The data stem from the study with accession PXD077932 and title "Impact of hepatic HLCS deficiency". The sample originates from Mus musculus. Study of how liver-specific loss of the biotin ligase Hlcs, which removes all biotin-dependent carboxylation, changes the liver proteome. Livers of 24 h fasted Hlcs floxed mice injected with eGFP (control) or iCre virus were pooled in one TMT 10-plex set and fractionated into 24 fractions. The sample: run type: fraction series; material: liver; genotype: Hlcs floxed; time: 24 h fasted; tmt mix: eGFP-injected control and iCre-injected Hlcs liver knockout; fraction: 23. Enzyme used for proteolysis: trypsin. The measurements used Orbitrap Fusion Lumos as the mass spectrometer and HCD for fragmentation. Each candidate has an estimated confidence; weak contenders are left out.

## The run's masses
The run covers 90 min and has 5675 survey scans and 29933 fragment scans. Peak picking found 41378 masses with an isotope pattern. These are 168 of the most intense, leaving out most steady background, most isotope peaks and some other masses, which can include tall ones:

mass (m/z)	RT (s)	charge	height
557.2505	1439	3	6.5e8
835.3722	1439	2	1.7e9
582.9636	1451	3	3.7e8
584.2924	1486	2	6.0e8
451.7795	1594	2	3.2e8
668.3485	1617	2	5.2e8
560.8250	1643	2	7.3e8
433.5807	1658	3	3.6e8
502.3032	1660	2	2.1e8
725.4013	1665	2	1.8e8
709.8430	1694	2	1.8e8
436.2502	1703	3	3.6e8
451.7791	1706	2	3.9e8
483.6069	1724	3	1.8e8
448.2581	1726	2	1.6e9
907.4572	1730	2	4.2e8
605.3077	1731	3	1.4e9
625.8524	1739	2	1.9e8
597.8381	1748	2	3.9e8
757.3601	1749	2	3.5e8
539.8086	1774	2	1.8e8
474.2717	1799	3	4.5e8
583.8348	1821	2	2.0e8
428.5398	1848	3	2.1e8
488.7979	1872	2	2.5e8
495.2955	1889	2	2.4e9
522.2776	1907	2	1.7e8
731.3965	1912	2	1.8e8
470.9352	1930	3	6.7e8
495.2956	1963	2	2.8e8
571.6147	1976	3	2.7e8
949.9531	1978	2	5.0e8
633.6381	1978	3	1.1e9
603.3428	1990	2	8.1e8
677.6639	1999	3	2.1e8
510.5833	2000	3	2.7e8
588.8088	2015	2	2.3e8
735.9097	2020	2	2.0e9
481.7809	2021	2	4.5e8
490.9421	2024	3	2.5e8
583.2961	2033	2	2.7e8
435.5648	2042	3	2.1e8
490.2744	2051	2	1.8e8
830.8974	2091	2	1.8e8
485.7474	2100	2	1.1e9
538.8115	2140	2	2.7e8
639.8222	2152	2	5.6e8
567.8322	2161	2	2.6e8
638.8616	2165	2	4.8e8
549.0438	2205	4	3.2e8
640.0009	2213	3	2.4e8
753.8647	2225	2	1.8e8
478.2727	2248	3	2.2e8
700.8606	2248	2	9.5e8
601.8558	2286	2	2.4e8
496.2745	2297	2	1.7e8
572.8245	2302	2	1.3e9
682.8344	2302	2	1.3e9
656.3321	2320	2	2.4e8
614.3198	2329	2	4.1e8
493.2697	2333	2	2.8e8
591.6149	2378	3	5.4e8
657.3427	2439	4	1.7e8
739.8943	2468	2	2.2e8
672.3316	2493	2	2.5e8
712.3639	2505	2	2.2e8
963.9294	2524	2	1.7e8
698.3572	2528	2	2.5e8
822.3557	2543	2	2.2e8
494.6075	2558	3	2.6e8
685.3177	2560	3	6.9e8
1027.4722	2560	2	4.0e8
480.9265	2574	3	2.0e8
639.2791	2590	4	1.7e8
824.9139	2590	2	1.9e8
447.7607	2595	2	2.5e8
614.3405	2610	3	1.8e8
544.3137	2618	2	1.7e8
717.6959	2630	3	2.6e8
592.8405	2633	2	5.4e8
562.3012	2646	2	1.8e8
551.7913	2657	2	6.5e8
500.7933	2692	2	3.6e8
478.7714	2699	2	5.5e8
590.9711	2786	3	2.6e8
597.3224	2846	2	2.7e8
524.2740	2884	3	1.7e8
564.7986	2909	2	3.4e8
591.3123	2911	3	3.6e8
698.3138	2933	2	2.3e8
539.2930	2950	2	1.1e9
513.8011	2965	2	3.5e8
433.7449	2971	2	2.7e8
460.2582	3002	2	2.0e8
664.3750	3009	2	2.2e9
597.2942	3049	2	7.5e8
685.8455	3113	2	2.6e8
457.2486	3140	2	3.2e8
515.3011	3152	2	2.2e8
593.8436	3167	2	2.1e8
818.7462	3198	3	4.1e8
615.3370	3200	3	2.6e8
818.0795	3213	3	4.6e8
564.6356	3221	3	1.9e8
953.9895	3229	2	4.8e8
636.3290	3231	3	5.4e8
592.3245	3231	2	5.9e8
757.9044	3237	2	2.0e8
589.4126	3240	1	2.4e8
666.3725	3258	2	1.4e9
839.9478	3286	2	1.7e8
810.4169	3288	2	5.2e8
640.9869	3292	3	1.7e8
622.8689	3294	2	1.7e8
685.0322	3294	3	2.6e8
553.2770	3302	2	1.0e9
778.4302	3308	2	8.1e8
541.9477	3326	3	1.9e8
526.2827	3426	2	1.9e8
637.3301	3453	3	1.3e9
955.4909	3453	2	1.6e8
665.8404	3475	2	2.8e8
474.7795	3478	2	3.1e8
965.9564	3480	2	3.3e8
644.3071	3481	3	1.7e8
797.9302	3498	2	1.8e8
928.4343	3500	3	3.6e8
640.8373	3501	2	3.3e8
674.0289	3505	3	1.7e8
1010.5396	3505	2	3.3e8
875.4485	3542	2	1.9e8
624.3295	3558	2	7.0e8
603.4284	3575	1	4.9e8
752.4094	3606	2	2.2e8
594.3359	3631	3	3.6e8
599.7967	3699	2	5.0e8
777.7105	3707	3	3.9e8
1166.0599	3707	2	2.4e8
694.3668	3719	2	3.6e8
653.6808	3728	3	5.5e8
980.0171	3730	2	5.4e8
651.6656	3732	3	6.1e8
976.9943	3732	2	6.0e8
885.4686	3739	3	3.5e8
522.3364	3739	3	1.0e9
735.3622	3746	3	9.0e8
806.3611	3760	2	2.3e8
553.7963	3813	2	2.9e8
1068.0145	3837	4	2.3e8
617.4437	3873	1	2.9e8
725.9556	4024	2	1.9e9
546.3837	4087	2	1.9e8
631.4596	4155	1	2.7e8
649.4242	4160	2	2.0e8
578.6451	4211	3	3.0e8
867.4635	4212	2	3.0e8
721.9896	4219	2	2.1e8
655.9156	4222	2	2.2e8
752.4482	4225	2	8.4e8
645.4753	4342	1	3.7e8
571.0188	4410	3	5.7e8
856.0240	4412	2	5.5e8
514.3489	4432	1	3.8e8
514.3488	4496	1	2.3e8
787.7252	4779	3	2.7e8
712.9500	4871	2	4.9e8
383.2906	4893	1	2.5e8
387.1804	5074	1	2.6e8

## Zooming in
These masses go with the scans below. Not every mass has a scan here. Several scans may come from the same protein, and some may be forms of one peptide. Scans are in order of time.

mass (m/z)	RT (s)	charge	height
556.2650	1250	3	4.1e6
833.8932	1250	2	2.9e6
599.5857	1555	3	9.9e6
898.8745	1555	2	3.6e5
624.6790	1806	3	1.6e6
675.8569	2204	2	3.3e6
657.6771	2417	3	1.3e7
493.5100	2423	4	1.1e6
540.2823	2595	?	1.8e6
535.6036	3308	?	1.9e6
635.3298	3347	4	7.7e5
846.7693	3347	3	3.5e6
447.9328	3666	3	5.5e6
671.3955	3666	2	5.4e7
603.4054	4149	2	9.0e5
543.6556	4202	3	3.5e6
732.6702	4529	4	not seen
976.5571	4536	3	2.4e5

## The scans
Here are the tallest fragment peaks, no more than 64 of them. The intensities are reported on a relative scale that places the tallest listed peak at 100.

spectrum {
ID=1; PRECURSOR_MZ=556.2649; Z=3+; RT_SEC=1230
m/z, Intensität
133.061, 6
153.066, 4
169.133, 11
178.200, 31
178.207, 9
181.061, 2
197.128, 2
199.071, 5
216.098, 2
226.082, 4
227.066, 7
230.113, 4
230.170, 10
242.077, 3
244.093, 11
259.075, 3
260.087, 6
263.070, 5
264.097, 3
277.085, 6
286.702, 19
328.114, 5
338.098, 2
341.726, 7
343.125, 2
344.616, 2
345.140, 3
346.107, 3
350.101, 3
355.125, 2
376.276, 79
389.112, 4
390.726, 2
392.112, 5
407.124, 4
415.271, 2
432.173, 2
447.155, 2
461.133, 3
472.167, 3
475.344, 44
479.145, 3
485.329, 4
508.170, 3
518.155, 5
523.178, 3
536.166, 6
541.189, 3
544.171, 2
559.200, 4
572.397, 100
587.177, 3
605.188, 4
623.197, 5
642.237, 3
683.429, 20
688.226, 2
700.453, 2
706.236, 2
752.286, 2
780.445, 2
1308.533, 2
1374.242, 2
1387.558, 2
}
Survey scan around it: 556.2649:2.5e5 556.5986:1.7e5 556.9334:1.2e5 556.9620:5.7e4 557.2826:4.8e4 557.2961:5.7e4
Matches:
1) GSDM(ox)ESTQDQPVK(tmt) (99%)
Source protein: Glycylpeptide N-tetradecanoyltransferase 1 (Nmt1, O70310)
Assignments: y1 376.276, y2 475.344, y3 572.397, y3^2 286.702, y4 700.453, b3 260.087, b4 407.124, b5 536.166, b6 623.197, y4-NH3 683.429, b3-H2O 242.077, b4-CH4SO 343.125, b4-H2O 389.112, b5-CH4SO 472.167, b5-H2O 518.155, b6-CH4SO 559.200, b6-H2O 605.188, b7-H2O 706.236, a5 508.170, PV-CO internal 169.133, PV internal 197.128, QD-CO internal 216.098, TQ internal 230.113, QD internal 244.093, M(ox)E-H2O internal 259.075, DM(ox) internal 263.070, M(ox)E internal 277.085, TQD internal 345.140, SDM(ox) internal 350.101, DM(ox)E internal 392.112, STQD internal 432.173, SDM(ox)E internal 479.145, intact tag 230.170

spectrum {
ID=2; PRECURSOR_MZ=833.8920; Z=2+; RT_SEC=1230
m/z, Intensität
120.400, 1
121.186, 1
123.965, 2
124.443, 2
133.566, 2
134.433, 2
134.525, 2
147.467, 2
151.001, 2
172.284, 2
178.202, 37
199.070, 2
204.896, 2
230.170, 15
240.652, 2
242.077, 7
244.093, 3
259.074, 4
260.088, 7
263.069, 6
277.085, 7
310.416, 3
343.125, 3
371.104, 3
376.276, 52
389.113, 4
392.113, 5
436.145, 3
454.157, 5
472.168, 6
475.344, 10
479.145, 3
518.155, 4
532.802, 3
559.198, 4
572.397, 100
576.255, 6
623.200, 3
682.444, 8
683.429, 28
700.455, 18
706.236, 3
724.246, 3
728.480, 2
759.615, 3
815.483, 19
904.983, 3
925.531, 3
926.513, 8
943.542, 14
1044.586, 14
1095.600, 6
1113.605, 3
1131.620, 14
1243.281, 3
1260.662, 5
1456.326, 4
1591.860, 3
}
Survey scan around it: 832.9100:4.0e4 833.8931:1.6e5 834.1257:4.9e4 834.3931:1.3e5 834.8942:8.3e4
Same neutral mass as scan 1, at another charge and at about the same time. Shared peaks include that scan's b3, b6, y1, y2, y3 and y4.
Matches:
1) GSDM(ox)ESTQDQPVK(tmt) (99%)
Source protein: Glycylpeptide N-tetradecanoyltransferase 1 (Nmt1, O70310)
Assignments: y1 376.276, y2 475.344, y3 572.397, y4 700.455, y5 815.483, y6 943.542, y7 1044.586, y8 1131.620, y9 1260.662, b3 260.088, b6 623.200, b7 724.246, y4-H2O 682.444, y4-NH3 683.429, y6-H2O 925.531, y6-NH3 926.513, y8-H2O 1113.605, b3-H2O 242.077, b4-CH4SO 343.125, b4-H2O 389.113, b5-CH4SO 472.168, b5-H2O 518.155, b6-CH4SO 559.198, b7-H2O 706.236, QD internal 244.093, M(ox)E-H2O internal 259.074, DM(ox) internal 263.069, M(ox)E internal 277.085, DM(ox)E internal 392.113, SDM(ox)E internal 479.145, intact tag 230.170

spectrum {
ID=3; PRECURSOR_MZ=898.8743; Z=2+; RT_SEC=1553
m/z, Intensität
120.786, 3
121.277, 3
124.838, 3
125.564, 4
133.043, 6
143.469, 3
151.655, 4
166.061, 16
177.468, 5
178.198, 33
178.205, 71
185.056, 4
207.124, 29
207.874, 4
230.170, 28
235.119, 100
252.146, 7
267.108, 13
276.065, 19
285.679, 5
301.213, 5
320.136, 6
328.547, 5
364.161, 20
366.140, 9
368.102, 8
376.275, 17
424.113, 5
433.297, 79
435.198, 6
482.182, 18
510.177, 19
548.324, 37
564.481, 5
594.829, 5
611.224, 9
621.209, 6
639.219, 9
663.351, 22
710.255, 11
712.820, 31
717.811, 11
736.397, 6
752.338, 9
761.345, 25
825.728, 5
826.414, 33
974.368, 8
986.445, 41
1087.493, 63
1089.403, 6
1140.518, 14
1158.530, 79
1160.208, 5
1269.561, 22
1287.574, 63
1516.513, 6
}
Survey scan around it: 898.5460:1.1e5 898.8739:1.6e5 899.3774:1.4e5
Matches:
1) C(cam)DPHEATC(cam)YDDGK(tmt) (99%)
Source protein: Fibronectin (Fn1, P11276)
Assignments: y1 376.275, y2 433.297, y3 548.324, y4 663.351, y5 826.414, y6 986.445, y7 1087.493, y8 1158.530, y9 1287.574, y10^2 712.820, y11^2 761.345, b2 276.065, b4 510.177, b5 639.219, b6 710.255, y8-H2O 1140.518, y9-H2O 1269.561, y11-H2O^2 752.338, b5-H2O 621.209, a1 133.043, a4 482.182, a5 611.224, PH-CO internal 207.124, PH internal 235.119, HE internal 267.108, PHE internal 364.161, PHEA internal 435.198, intact tag 230.170

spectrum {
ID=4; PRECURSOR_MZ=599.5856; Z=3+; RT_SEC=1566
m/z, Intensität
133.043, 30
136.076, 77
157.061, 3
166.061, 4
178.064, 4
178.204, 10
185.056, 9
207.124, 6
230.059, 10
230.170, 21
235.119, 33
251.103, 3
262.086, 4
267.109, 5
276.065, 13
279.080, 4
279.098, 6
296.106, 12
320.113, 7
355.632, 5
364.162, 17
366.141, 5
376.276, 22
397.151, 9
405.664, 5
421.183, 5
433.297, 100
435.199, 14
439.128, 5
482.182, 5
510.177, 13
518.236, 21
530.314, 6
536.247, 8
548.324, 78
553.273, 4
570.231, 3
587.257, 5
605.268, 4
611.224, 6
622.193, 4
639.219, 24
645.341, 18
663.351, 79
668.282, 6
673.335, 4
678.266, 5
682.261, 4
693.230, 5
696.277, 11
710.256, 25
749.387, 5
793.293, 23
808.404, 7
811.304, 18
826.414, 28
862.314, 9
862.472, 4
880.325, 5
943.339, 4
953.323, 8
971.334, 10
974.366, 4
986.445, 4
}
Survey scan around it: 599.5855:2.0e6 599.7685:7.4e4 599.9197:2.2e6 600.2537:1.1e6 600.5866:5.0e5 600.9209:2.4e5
The same neutral mass as scan 3, in a different charge state and at about the same time. The peaks in common include that scan's b5, b6, y1, y2, y3, y4, y5 and y6.
Matches:
1) C(cam)DPHEATC(cam)YDDGK(tmt) (99%)
Source protein: Fibronectin (Fn1, P11276)
Assignments: y1 376.276, y2 433.297, y3 548.324, y4 663.351, y5 826.414, y6 986.445, b2 276.065, b4 510.177, b5 639.219, b5^2 320.113, b6 710.256, b6^2 355.632, b7 811.304, b8 971.334, y3-H2O 530.314, y4-H2O 645.341, y5-H2O 808.404, b7-H2O 793.293, b7-H2O^2 397.151, b8-H2O 953.323, a1 133.043, a4 482.182, a5 611.224, a6 682.261, a8 943.339, PH-CO internal 207.124, PH internal 235.119, YD-CO internal 251.103, TC(cam) internal 262.086, HE internal 267.109, YD internal 279.098, PHE internal 364.162, PHEA internal 435.199, C(cam)YD internal 439.128, PHEAT internal 536.247, PHEATC(cam) internal 696.277, imm Y 136.076, intact tag 230.170

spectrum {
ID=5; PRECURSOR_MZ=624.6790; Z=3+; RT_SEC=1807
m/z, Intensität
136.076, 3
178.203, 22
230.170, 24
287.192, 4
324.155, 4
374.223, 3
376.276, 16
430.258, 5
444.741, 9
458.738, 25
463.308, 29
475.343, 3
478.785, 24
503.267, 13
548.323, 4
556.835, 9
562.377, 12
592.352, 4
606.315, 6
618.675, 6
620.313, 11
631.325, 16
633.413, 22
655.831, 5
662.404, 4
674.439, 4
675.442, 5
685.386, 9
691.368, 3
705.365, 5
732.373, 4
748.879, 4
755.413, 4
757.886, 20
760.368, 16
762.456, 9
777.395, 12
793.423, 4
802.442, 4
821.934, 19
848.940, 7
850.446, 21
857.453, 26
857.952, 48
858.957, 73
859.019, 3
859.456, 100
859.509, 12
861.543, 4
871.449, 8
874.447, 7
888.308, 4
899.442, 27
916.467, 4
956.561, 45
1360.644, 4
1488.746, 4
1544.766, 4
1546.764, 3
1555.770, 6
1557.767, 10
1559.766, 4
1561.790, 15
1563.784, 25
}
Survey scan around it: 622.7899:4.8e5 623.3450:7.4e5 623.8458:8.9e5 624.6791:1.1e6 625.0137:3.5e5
Matches:
1) (tmt)-GSEQERPPEAVSK(tmt) (99%)
Source protein: Nuclear speckle splicing regulatory protein 1 (Nsrp1, Q5NCR9)
Assignments: y1 376.276, y2 463.308, y3 562.377, y4 633.413, y5 762.456, y6 859.509, y6^2 430.258, y7 956.561, y7^2 478.785, y8^2 556.835, y10^2 685.386, y12^2 793.423, b1 287.192, b2 374.223, b3 503.267, b4 631.325, b5 760.368, b6 916.467, b6^2 458.738, b9^2 620.313, b10^2 655.831, b11^2 705.365, b12^2 748.879, y8-NH3^2 548.323, b6-NH3 899.442, a5 732.373, p-H2O^3 618.675, PPE internal 324.155, intact tag 230.170

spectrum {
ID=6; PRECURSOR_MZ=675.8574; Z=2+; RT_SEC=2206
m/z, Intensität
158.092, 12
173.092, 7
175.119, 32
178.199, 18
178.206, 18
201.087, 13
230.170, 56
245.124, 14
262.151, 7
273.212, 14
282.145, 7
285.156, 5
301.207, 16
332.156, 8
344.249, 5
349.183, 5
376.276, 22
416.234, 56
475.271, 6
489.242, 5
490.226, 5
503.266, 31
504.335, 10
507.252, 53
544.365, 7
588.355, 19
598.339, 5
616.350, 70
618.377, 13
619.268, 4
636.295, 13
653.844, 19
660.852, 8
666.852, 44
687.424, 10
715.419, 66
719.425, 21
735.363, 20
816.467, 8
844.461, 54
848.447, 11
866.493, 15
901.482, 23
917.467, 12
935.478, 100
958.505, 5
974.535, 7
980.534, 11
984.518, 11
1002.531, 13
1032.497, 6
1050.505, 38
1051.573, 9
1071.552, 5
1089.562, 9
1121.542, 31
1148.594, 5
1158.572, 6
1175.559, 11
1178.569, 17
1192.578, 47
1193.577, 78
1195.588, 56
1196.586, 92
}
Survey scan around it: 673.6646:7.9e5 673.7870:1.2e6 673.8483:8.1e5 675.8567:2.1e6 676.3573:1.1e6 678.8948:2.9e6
Matches:
1) (tmt)-ADSLVEGTSSR (99%)
Source protein: Cap-specific mRNA (nucleoside-2'-O-)-methyltransferase 1 (Cmtr1, Q9DBC3)
Assignments: y1 175.119, y2 262.151, y3 349.183, y5 507.252, y6 636.295, y7 735.363, y8 848.447, y9 935.478, y10 1050.505, b1 301.207, b2 416.234, b3 503.266, b4 616.350, b5 715.419, b6 844.461, b7 901.482, b8 1002.531, b9 1089.562, y1-NH3 158.092, y2-NH3 245.124, y3-NH3 332.156, y5-H2O 489.242, y5-NH3 490.226, y6-NH3 619.268, y9-H2O 917.467, y10-H2O 1032.497, b4-H2O 598.339, b8-H2O 984.518, b9-H2O 1071.552, a1 273.212, a3 475.271, a4 588.355, a5 687.424, a6 816.467, a8 974.535, p-H2O^2 666.852, intact tag 230.170

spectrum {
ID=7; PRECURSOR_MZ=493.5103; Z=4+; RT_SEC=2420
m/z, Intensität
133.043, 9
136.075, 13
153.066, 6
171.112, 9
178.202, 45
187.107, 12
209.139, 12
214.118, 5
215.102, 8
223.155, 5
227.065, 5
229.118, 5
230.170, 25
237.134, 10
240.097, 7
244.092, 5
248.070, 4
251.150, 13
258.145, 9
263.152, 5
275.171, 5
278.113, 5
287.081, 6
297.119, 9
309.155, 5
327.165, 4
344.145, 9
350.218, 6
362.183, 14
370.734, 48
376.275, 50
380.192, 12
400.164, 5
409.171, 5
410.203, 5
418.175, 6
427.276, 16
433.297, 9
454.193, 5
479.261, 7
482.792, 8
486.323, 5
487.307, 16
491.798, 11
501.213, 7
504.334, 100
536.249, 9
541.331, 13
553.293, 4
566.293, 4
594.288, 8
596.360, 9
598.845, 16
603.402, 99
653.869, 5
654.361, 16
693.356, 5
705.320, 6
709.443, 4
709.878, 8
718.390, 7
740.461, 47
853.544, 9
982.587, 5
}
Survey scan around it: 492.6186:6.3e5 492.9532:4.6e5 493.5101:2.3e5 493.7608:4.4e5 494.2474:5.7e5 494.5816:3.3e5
Matches:
1) IGSC(cam)TQQDVELHVQK(tmt) (99%)
Source protein: Aspartate--tRNA ligase, cytoplasmic (Dars1, Q922B2)
Assignments: y1 376.275, y2 504.334, y3 603.402, y4 740.461, y4^2 370.734, y5 853.544, y5^2 427.276, y6 982.587, y6^2 491.798, y7^2 541.331, y8^2 598.845, b2 171.112, b3 258.145, b4 418.175, y2-H2O 486.323, y2-NH3 487.307, y6-H2O^2 482.792, y9-H2O^2 653.869, y9-NH3^2 654.361, y10-NH3^2 718.390, b4-H2O 400.164, b5-H2O 501.213, DV-CO internal 187.107, HV-CO internal 209.139, DV internal 215.102, LH-CO internal 223.155, VE internal 229.118, HV internal 237.134, QD internal 244.092, SC(cam) internal 248.070, LH internal 251.150, DVE internal 344.145, LHV internal 350.218, ELH-H2O internal 362.183, ELH internal 380.192, VELH internal 479.261, imm C(cam) 133.043, intact tag 230.170

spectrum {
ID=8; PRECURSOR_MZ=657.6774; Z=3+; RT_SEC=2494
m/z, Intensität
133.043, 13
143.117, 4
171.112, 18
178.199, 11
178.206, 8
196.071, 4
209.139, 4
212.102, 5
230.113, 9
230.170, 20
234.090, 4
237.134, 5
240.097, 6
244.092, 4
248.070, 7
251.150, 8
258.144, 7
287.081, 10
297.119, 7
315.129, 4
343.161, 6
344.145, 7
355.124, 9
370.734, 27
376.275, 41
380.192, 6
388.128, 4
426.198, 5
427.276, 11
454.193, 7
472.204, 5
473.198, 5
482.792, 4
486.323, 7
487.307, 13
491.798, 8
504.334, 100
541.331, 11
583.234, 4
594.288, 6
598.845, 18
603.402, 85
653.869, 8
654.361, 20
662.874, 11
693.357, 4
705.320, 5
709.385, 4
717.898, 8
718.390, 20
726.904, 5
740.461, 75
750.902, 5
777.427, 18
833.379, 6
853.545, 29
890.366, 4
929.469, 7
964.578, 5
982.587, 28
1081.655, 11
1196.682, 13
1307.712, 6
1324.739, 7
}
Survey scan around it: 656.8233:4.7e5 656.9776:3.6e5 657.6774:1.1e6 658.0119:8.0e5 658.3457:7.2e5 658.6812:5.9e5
The same neutral mass as scan 7, at another charge. Recurring here: scan 7's y4, y4^2, y5, y5^2, y6, y6^2, y7^2 and y8^2.
Matches:
1) IGSC(cam)TQQDVELHVQK(tmt) (99%)
Source protein: Aspartate--tRNA ligase, cytoplasmic (Dars1, Q922B2)
Assignments: y1 376.275, y2 504.334, y3 603.402, y4 740.461, y4^2 370.734, y5 853.545, y5^2 427.276, y6 982.587, y6^2 491.798, y7 1081.655, y7^2 541.331, y8 1196.682, y8^2 598.845, y9 1324.739, y9^2 662.874, y10^2 726.904, y11^2 777.427, y14^2 929.469, b2 171.112, b3 258.144, b8 890.366, y2-H2O 486.323, y2-NH3 487.307, y6-H2O 964.578, y6-H2O^2 482.792, y9-NH3 1307.712, y9-H2O^2 653.869, y9-NH3^2 654.361, y10-H2O^2 717.898, y10-NH3^2 718.390, a2 143.117, HV-CO internal 209.139, TQ-H2O internal 212.102, TQ internal 230.113, HV internal 237.134, QD internal 244.092, SC(cam) internal 248.070, LH internal 251.150, QDV internal 343.161, DVE internal 344.145, ELH internal 380.192, QDVE internal 472.204, TQQD internal 473.198, imm C(cam) 133.043, intact tag 230.170

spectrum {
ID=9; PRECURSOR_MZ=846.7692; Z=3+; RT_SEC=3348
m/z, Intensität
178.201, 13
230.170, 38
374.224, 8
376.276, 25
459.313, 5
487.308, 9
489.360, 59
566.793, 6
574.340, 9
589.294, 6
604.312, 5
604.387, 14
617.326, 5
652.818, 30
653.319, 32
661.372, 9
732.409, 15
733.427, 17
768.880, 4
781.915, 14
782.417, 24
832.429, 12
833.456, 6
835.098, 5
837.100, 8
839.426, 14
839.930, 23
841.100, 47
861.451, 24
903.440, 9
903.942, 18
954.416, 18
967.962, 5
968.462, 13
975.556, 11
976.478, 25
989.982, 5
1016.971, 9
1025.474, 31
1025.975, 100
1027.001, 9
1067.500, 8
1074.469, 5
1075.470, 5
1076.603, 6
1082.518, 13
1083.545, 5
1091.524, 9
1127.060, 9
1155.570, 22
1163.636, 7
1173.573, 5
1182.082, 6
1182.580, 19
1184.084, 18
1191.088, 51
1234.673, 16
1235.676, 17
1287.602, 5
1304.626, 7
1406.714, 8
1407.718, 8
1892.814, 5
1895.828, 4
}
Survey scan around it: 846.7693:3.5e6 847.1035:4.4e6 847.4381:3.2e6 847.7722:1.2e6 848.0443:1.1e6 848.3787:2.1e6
Matches:
1) (tmt)-GSLSSAEDRGDASTLEEDLK(tmt) (99%)
Source protein: Triacylglycerol hydrolase DDHD2 (Ddhd2, Q80Y98)
Assignments: y1 376.276, y2 489.360, y3 604.387, y4 733.427, y6 975.556, y7 1076.603, y8 1163.636, y9 1234.673, y11 1406.714, y12^2 781.915, y13^2 839.426, y14^2 903.942, b2 374.224, b3 487.308, b4 574.340, b5 661.372, b6 732.409, b7 861.451, b8 976.478, b9^2 566.793, b11 1304.626, b11^2 652.818, b16^2 903.440, b17^2 967.962, b18^2 1025.474, b11-NH3 1287.602, a3 459.313, a7 833.456, p-NH3^3 841.100, intact tag 230.170, b11^2 isotope 653.319, y12^2 isotope 782.417, y13^2 isotope 839.930, y9 isotope 1235.676, y11 isotope 1407.718

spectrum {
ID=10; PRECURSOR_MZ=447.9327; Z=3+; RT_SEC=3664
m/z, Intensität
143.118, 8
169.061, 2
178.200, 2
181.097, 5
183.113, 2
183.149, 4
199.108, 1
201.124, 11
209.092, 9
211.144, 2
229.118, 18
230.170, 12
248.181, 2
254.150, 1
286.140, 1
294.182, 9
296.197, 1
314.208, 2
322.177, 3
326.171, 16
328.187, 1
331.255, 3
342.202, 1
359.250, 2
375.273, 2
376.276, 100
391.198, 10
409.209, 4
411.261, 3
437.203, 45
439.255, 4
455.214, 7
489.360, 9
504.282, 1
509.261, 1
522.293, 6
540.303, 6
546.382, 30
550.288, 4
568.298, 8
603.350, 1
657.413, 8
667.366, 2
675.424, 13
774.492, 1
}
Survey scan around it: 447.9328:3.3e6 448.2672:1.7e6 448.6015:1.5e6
Matches:
1) EPIDIVEGIK(tmt) (99%)
Source protein: Succinate--CoA ligase [ADP-forming] subunit beta, mitochondrial (Sucla2, Q9Z2I9)
Assignments: y1 376.276, y2 489.360, y3 546.382, y4 675.424, y5 774.492, b4 455.214, b5 568.298, b6 667.366, y1-NH3 359.250, y4-H2O 657.413, b2-H2O 209.092, b3-H2O 322.177, b4-H2O 437.203, b5-H2O 550.288, a2 199.108, a5 540.303, PI-CO internal 183.149, ID-CO internal 201.124, PI internal 211.144, ID internal 229.118, VEG internal 286.140, PID internal 326.171, DIV internal 328.187, IDI internal 342.202, PIDI internal 439.255, intact tag 230.170

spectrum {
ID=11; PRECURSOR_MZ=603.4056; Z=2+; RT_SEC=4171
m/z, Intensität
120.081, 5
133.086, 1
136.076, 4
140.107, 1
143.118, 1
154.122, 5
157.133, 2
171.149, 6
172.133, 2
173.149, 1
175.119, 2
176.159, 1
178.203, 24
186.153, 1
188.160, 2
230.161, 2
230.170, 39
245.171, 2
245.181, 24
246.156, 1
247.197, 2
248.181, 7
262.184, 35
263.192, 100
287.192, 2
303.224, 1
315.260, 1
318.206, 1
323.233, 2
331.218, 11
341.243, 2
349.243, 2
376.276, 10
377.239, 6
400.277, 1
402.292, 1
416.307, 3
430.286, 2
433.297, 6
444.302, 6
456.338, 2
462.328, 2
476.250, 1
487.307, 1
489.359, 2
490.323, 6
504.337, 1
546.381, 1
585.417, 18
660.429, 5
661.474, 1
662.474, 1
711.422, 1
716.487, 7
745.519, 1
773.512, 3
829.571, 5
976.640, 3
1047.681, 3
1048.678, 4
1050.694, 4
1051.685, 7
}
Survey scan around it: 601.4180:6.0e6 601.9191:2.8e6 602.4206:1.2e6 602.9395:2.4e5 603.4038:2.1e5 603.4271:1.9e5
Matches:
1) (tmt)-FLLGLGK(tmt) (90%)
Source protein: Cap-specific mRNA (nucleoside-2'-O-)-methyltransferase 1 (Cmtr1, Q9DBC3)
Assignments: y1 376.276, y2 433.297, y3 546.381, y5 716.487, y6 829.571, b1 377.239, b2 490.323, b4 660.429, b5 773.512, a1 349.243, a2 462.328, a5 745.519, imm F 120.081, intact tag 230.170

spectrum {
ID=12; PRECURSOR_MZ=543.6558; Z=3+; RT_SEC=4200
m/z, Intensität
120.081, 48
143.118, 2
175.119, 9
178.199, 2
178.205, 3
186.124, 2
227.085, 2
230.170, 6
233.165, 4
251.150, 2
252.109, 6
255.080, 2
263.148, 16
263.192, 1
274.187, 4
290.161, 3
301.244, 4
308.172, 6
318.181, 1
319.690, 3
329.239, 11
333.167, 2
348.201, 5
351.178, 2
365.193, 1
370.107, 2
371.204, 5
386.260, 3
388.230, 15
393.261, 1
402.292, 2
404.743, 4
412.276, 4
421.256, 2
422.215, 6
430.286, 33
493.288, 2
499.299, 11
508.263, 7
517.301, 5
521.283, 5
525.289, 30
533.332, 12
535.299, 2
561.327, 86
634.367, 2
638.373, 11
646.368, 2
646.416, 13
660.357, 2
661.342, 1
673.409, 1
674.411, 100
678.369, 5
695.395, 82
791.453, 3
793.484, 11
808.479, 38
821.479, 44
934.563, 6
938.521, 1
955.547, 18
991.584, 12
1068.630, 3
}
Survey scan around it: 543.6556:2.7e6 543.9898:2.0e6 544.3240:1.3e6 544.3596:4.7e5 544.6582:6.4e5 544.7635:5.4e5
Matches:
1) (tmt)-VTMLFLGLHNVR (99%)
Source protein: Aspartate--tRNA ligase, cytoplasmic (Dars1, Q922B2)
Assignments: y1 175.119, y2 274.187, y3 388.230, y4 525.289, y4^2 263.148, y5 638.373, y5^2 319.690, y6 695.395, y6^2 348.201, y7 808.479, y7^2 404.743, y8 955.547, y9 1068.630, b1 329.239, b2 430.286, b3 561.327, b4 674.411, b5 821.479, b6 934.563, b7 991.584, y3-NH3 371.204, y4-NH3 508.263, y6-NH3 678.369, y7-NH3 791.453, y8-NH3 938.521, b2-H2O 412.276, a1 301.244, a2 402.292, a3 533.332, a4 646.416, a5 793.484, LH internal 251.150, HN internal 252.109, GLH internal 308.172, FLG internal 318.181, HNV internal 351.178, LHN internal 365.193, LGLH internal 421.256, GLHN internal 422.215, imm F 120.081, intact tag 230.170

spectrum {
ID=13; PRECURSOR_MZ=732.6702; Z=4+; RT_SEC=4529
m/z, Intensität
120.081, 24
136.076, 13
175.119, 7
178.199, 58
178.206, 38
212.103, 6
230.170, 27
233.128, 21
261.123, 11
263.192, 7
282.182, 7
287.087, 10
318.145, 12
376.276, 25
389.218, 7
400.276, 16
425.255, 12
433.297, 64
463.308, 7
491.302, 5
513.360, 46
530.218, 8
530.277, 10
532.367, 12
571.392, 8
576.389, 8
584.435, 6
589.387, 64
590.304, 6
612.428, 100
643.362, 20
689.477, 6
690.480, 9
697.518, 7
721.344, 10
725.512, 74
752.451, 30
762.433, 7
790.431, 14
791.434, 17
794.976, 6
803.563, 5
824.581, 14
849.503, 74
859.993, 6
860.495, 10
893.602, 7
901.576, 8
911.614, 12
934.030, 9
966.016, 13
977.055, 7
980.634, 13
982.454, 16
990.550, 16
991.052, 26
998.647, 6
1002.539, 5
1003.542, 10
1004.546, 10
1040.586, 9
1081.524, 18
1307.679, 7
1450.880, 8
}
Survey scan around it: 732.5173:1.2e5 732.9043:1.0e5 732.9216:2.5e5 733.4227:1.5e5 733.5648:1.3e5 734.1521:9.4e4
Matches:
1) (tmt)-GLIVIVSSPGGLQHMFNVPYGVGK(tmt) (99%)
Source protein: Dehydrogenase/reductase SDR family member 1 (Dhrs1, Q99L04)
Assignments: y1 376.276, y2 433.297, y3 532.367, y4 589.387, y5 752.451, y6 849.503, y6^2 425.255, b2 400.276, b3 513.360, b4 612.428, b5 725.512, b6 824.581, b7 911.614, b8 998.647, b13 1450.880, b15^2 859.993, b17^2 990.550, b7-H2O 893.602, b8-H2O 980.634, a4 584.435, a5 697.518, PGG internal 212.103, PY-CO internal 233.128, PY internal 261.123, PYG internal 318.145, HMFN internal 530.218, PGGLQH internal 590.304, imm F 120.081, imm Y 136.076, intact tag 230.170, b15^2 isotope 860.495, b17^2 isotope 991.052

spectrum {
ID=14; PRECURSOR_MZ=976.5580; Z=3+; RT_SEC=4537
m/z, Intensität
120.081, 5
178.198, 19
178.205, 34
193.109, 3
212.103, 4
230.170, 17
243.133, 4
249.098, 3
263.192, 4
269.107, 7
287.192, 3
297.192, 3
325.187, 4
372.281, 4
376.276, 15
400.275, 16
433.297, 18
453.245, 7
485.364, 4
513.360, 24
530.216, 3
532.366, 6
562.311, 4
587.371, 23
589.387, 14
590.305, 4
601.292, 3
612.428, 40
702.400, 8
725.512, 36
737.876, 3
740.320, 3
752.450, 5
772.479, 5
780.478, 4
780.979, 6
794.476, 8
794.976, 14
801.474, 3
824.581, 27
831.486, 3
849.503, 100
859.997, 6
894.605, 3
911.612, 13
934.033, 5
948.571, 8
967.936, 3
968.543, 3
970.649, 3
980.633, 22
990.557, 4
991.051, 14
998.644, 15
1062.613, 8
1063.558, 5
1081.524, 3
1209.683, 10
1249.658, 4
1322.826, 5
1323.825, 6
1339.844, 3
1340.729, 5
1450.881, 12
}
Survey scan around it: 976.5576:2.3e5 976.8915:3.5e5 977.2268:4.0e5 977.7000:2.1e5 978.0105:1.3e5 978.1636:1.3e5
Same neutral mass as scan 13, at another charge and at about the same time. Recurring here: scan 13's b15^2, b17^2, y1, y2, y3, y4, y5 and y6.
Matches:
1) (tmt)-GLIVIVSSPGGLQHMFNVPYGVGK(tmt) (99%)
Source protein: Dehydrogenase/reductase SDR family member 1 (Dhrs1, Q99L04)
Assignments: y1 376.276, y2 433.297, y3 532.366, y4 589.387, y5 752.450, y6 849.503, y7 948.571, y8 1062.613, y9 1209.683, y10 1340.729, b1 287.192, b2 400.275, b3 513.360, b4 612.428, b5 725.512, b6 824.581, b7 911.612, b8 998.644, b12 1322.826, b13 1450.881, b14^2 794.476, b15^2 859.997, b17^2 990.557, b8-H2O 980.633, a2 372.281, a3 485.364, a8 970.649, PGG internal 212.103, HM internal 269.107, PGGL internal 325.187, PGGLQ internal 453.245, HMFN internal 530.216, PGGLQH internal 590.305, imm F 120.081, intact tag 230.170, b14^2 isotope 794.976, b12 isotope 1323.825

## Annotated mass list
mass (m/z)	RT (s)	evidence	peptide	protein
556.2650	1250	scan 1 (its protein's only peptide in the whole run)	GSDM(ox)ESTQDQPVK(tmt)	Nmt1 (rests on one peptide)
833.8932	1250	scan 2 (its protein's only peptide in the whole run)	GSDM(ox)ESTQDQPVK(tmt)	Nmt1 (rests on one peptide)
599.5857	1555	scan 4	C(cam)DPHEATC(cam)YDDGK(tmt)	Fn1
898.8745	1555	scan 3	C(cam)DPHEATC(cam)YDDGK(tmt)	Fn1
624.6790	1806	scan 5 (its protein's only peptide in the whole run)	(tmt)-GSEQERPPEAVSK(tmt)	Nsrp1 (rests on one peptide)
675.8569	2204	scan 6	(tmt)-ADSLVEGTSSR	Cmtr1
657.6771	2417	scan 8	IGSC(cam)TQQDVELHVQK(tmt)	Dars1
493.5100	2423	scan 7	IGSC(cam)TQQDVELHVQK(tmt)	Dars1
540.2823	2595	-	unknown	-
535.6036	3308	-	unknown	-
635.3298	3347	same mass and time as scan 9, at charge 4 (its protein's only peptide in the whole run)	(tmt)-GSLSSAEDRGDASTLEEDLK(tmt)	Ddhd2 (rests on one peptide)
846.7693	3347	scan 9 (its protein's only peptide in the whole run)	(tmt)-GSLSSAEDRGDASTLEEDLK(tmt)	Ddhd2 (rests on one peptide)
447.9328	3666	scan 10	EPIDIVEGIK(tmt)	Sucla2
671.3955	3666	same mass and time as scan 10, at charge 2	EPIDIVEGIK(tmt)	Sucla2
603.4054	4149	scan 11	(tmt)-FLLGLGK(tmt)	Cmtr1
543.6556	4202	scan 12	(tmt)-VTMLFLGLHNVR	Dars1
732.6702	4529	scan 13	(tmt)-GLIVIVSSPGGLQHMFNVPYGVGK(tmt)	Dhrs1
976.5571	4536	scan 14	(tmt)-GLIVIVSSPGGLQHMFNVPYGVGK(tmt)	Dhrs1

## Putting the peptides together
- Scans 6 and 11: 2 peptides of Cap-specific mRNA (nucleoside-2'-O-)-methyltransferase 1 (Cmtr1, Q9DBC3). These scans cover residues 72-82 and 601-607 of its 837 residues.
- Scans 7, 8 and 12: 2 peptides of Aspartate--tRNA ligase, cytoplasmic (Dars1, Q922B2). These scans cover residues 127-141 and 476-487 of its 501 residues.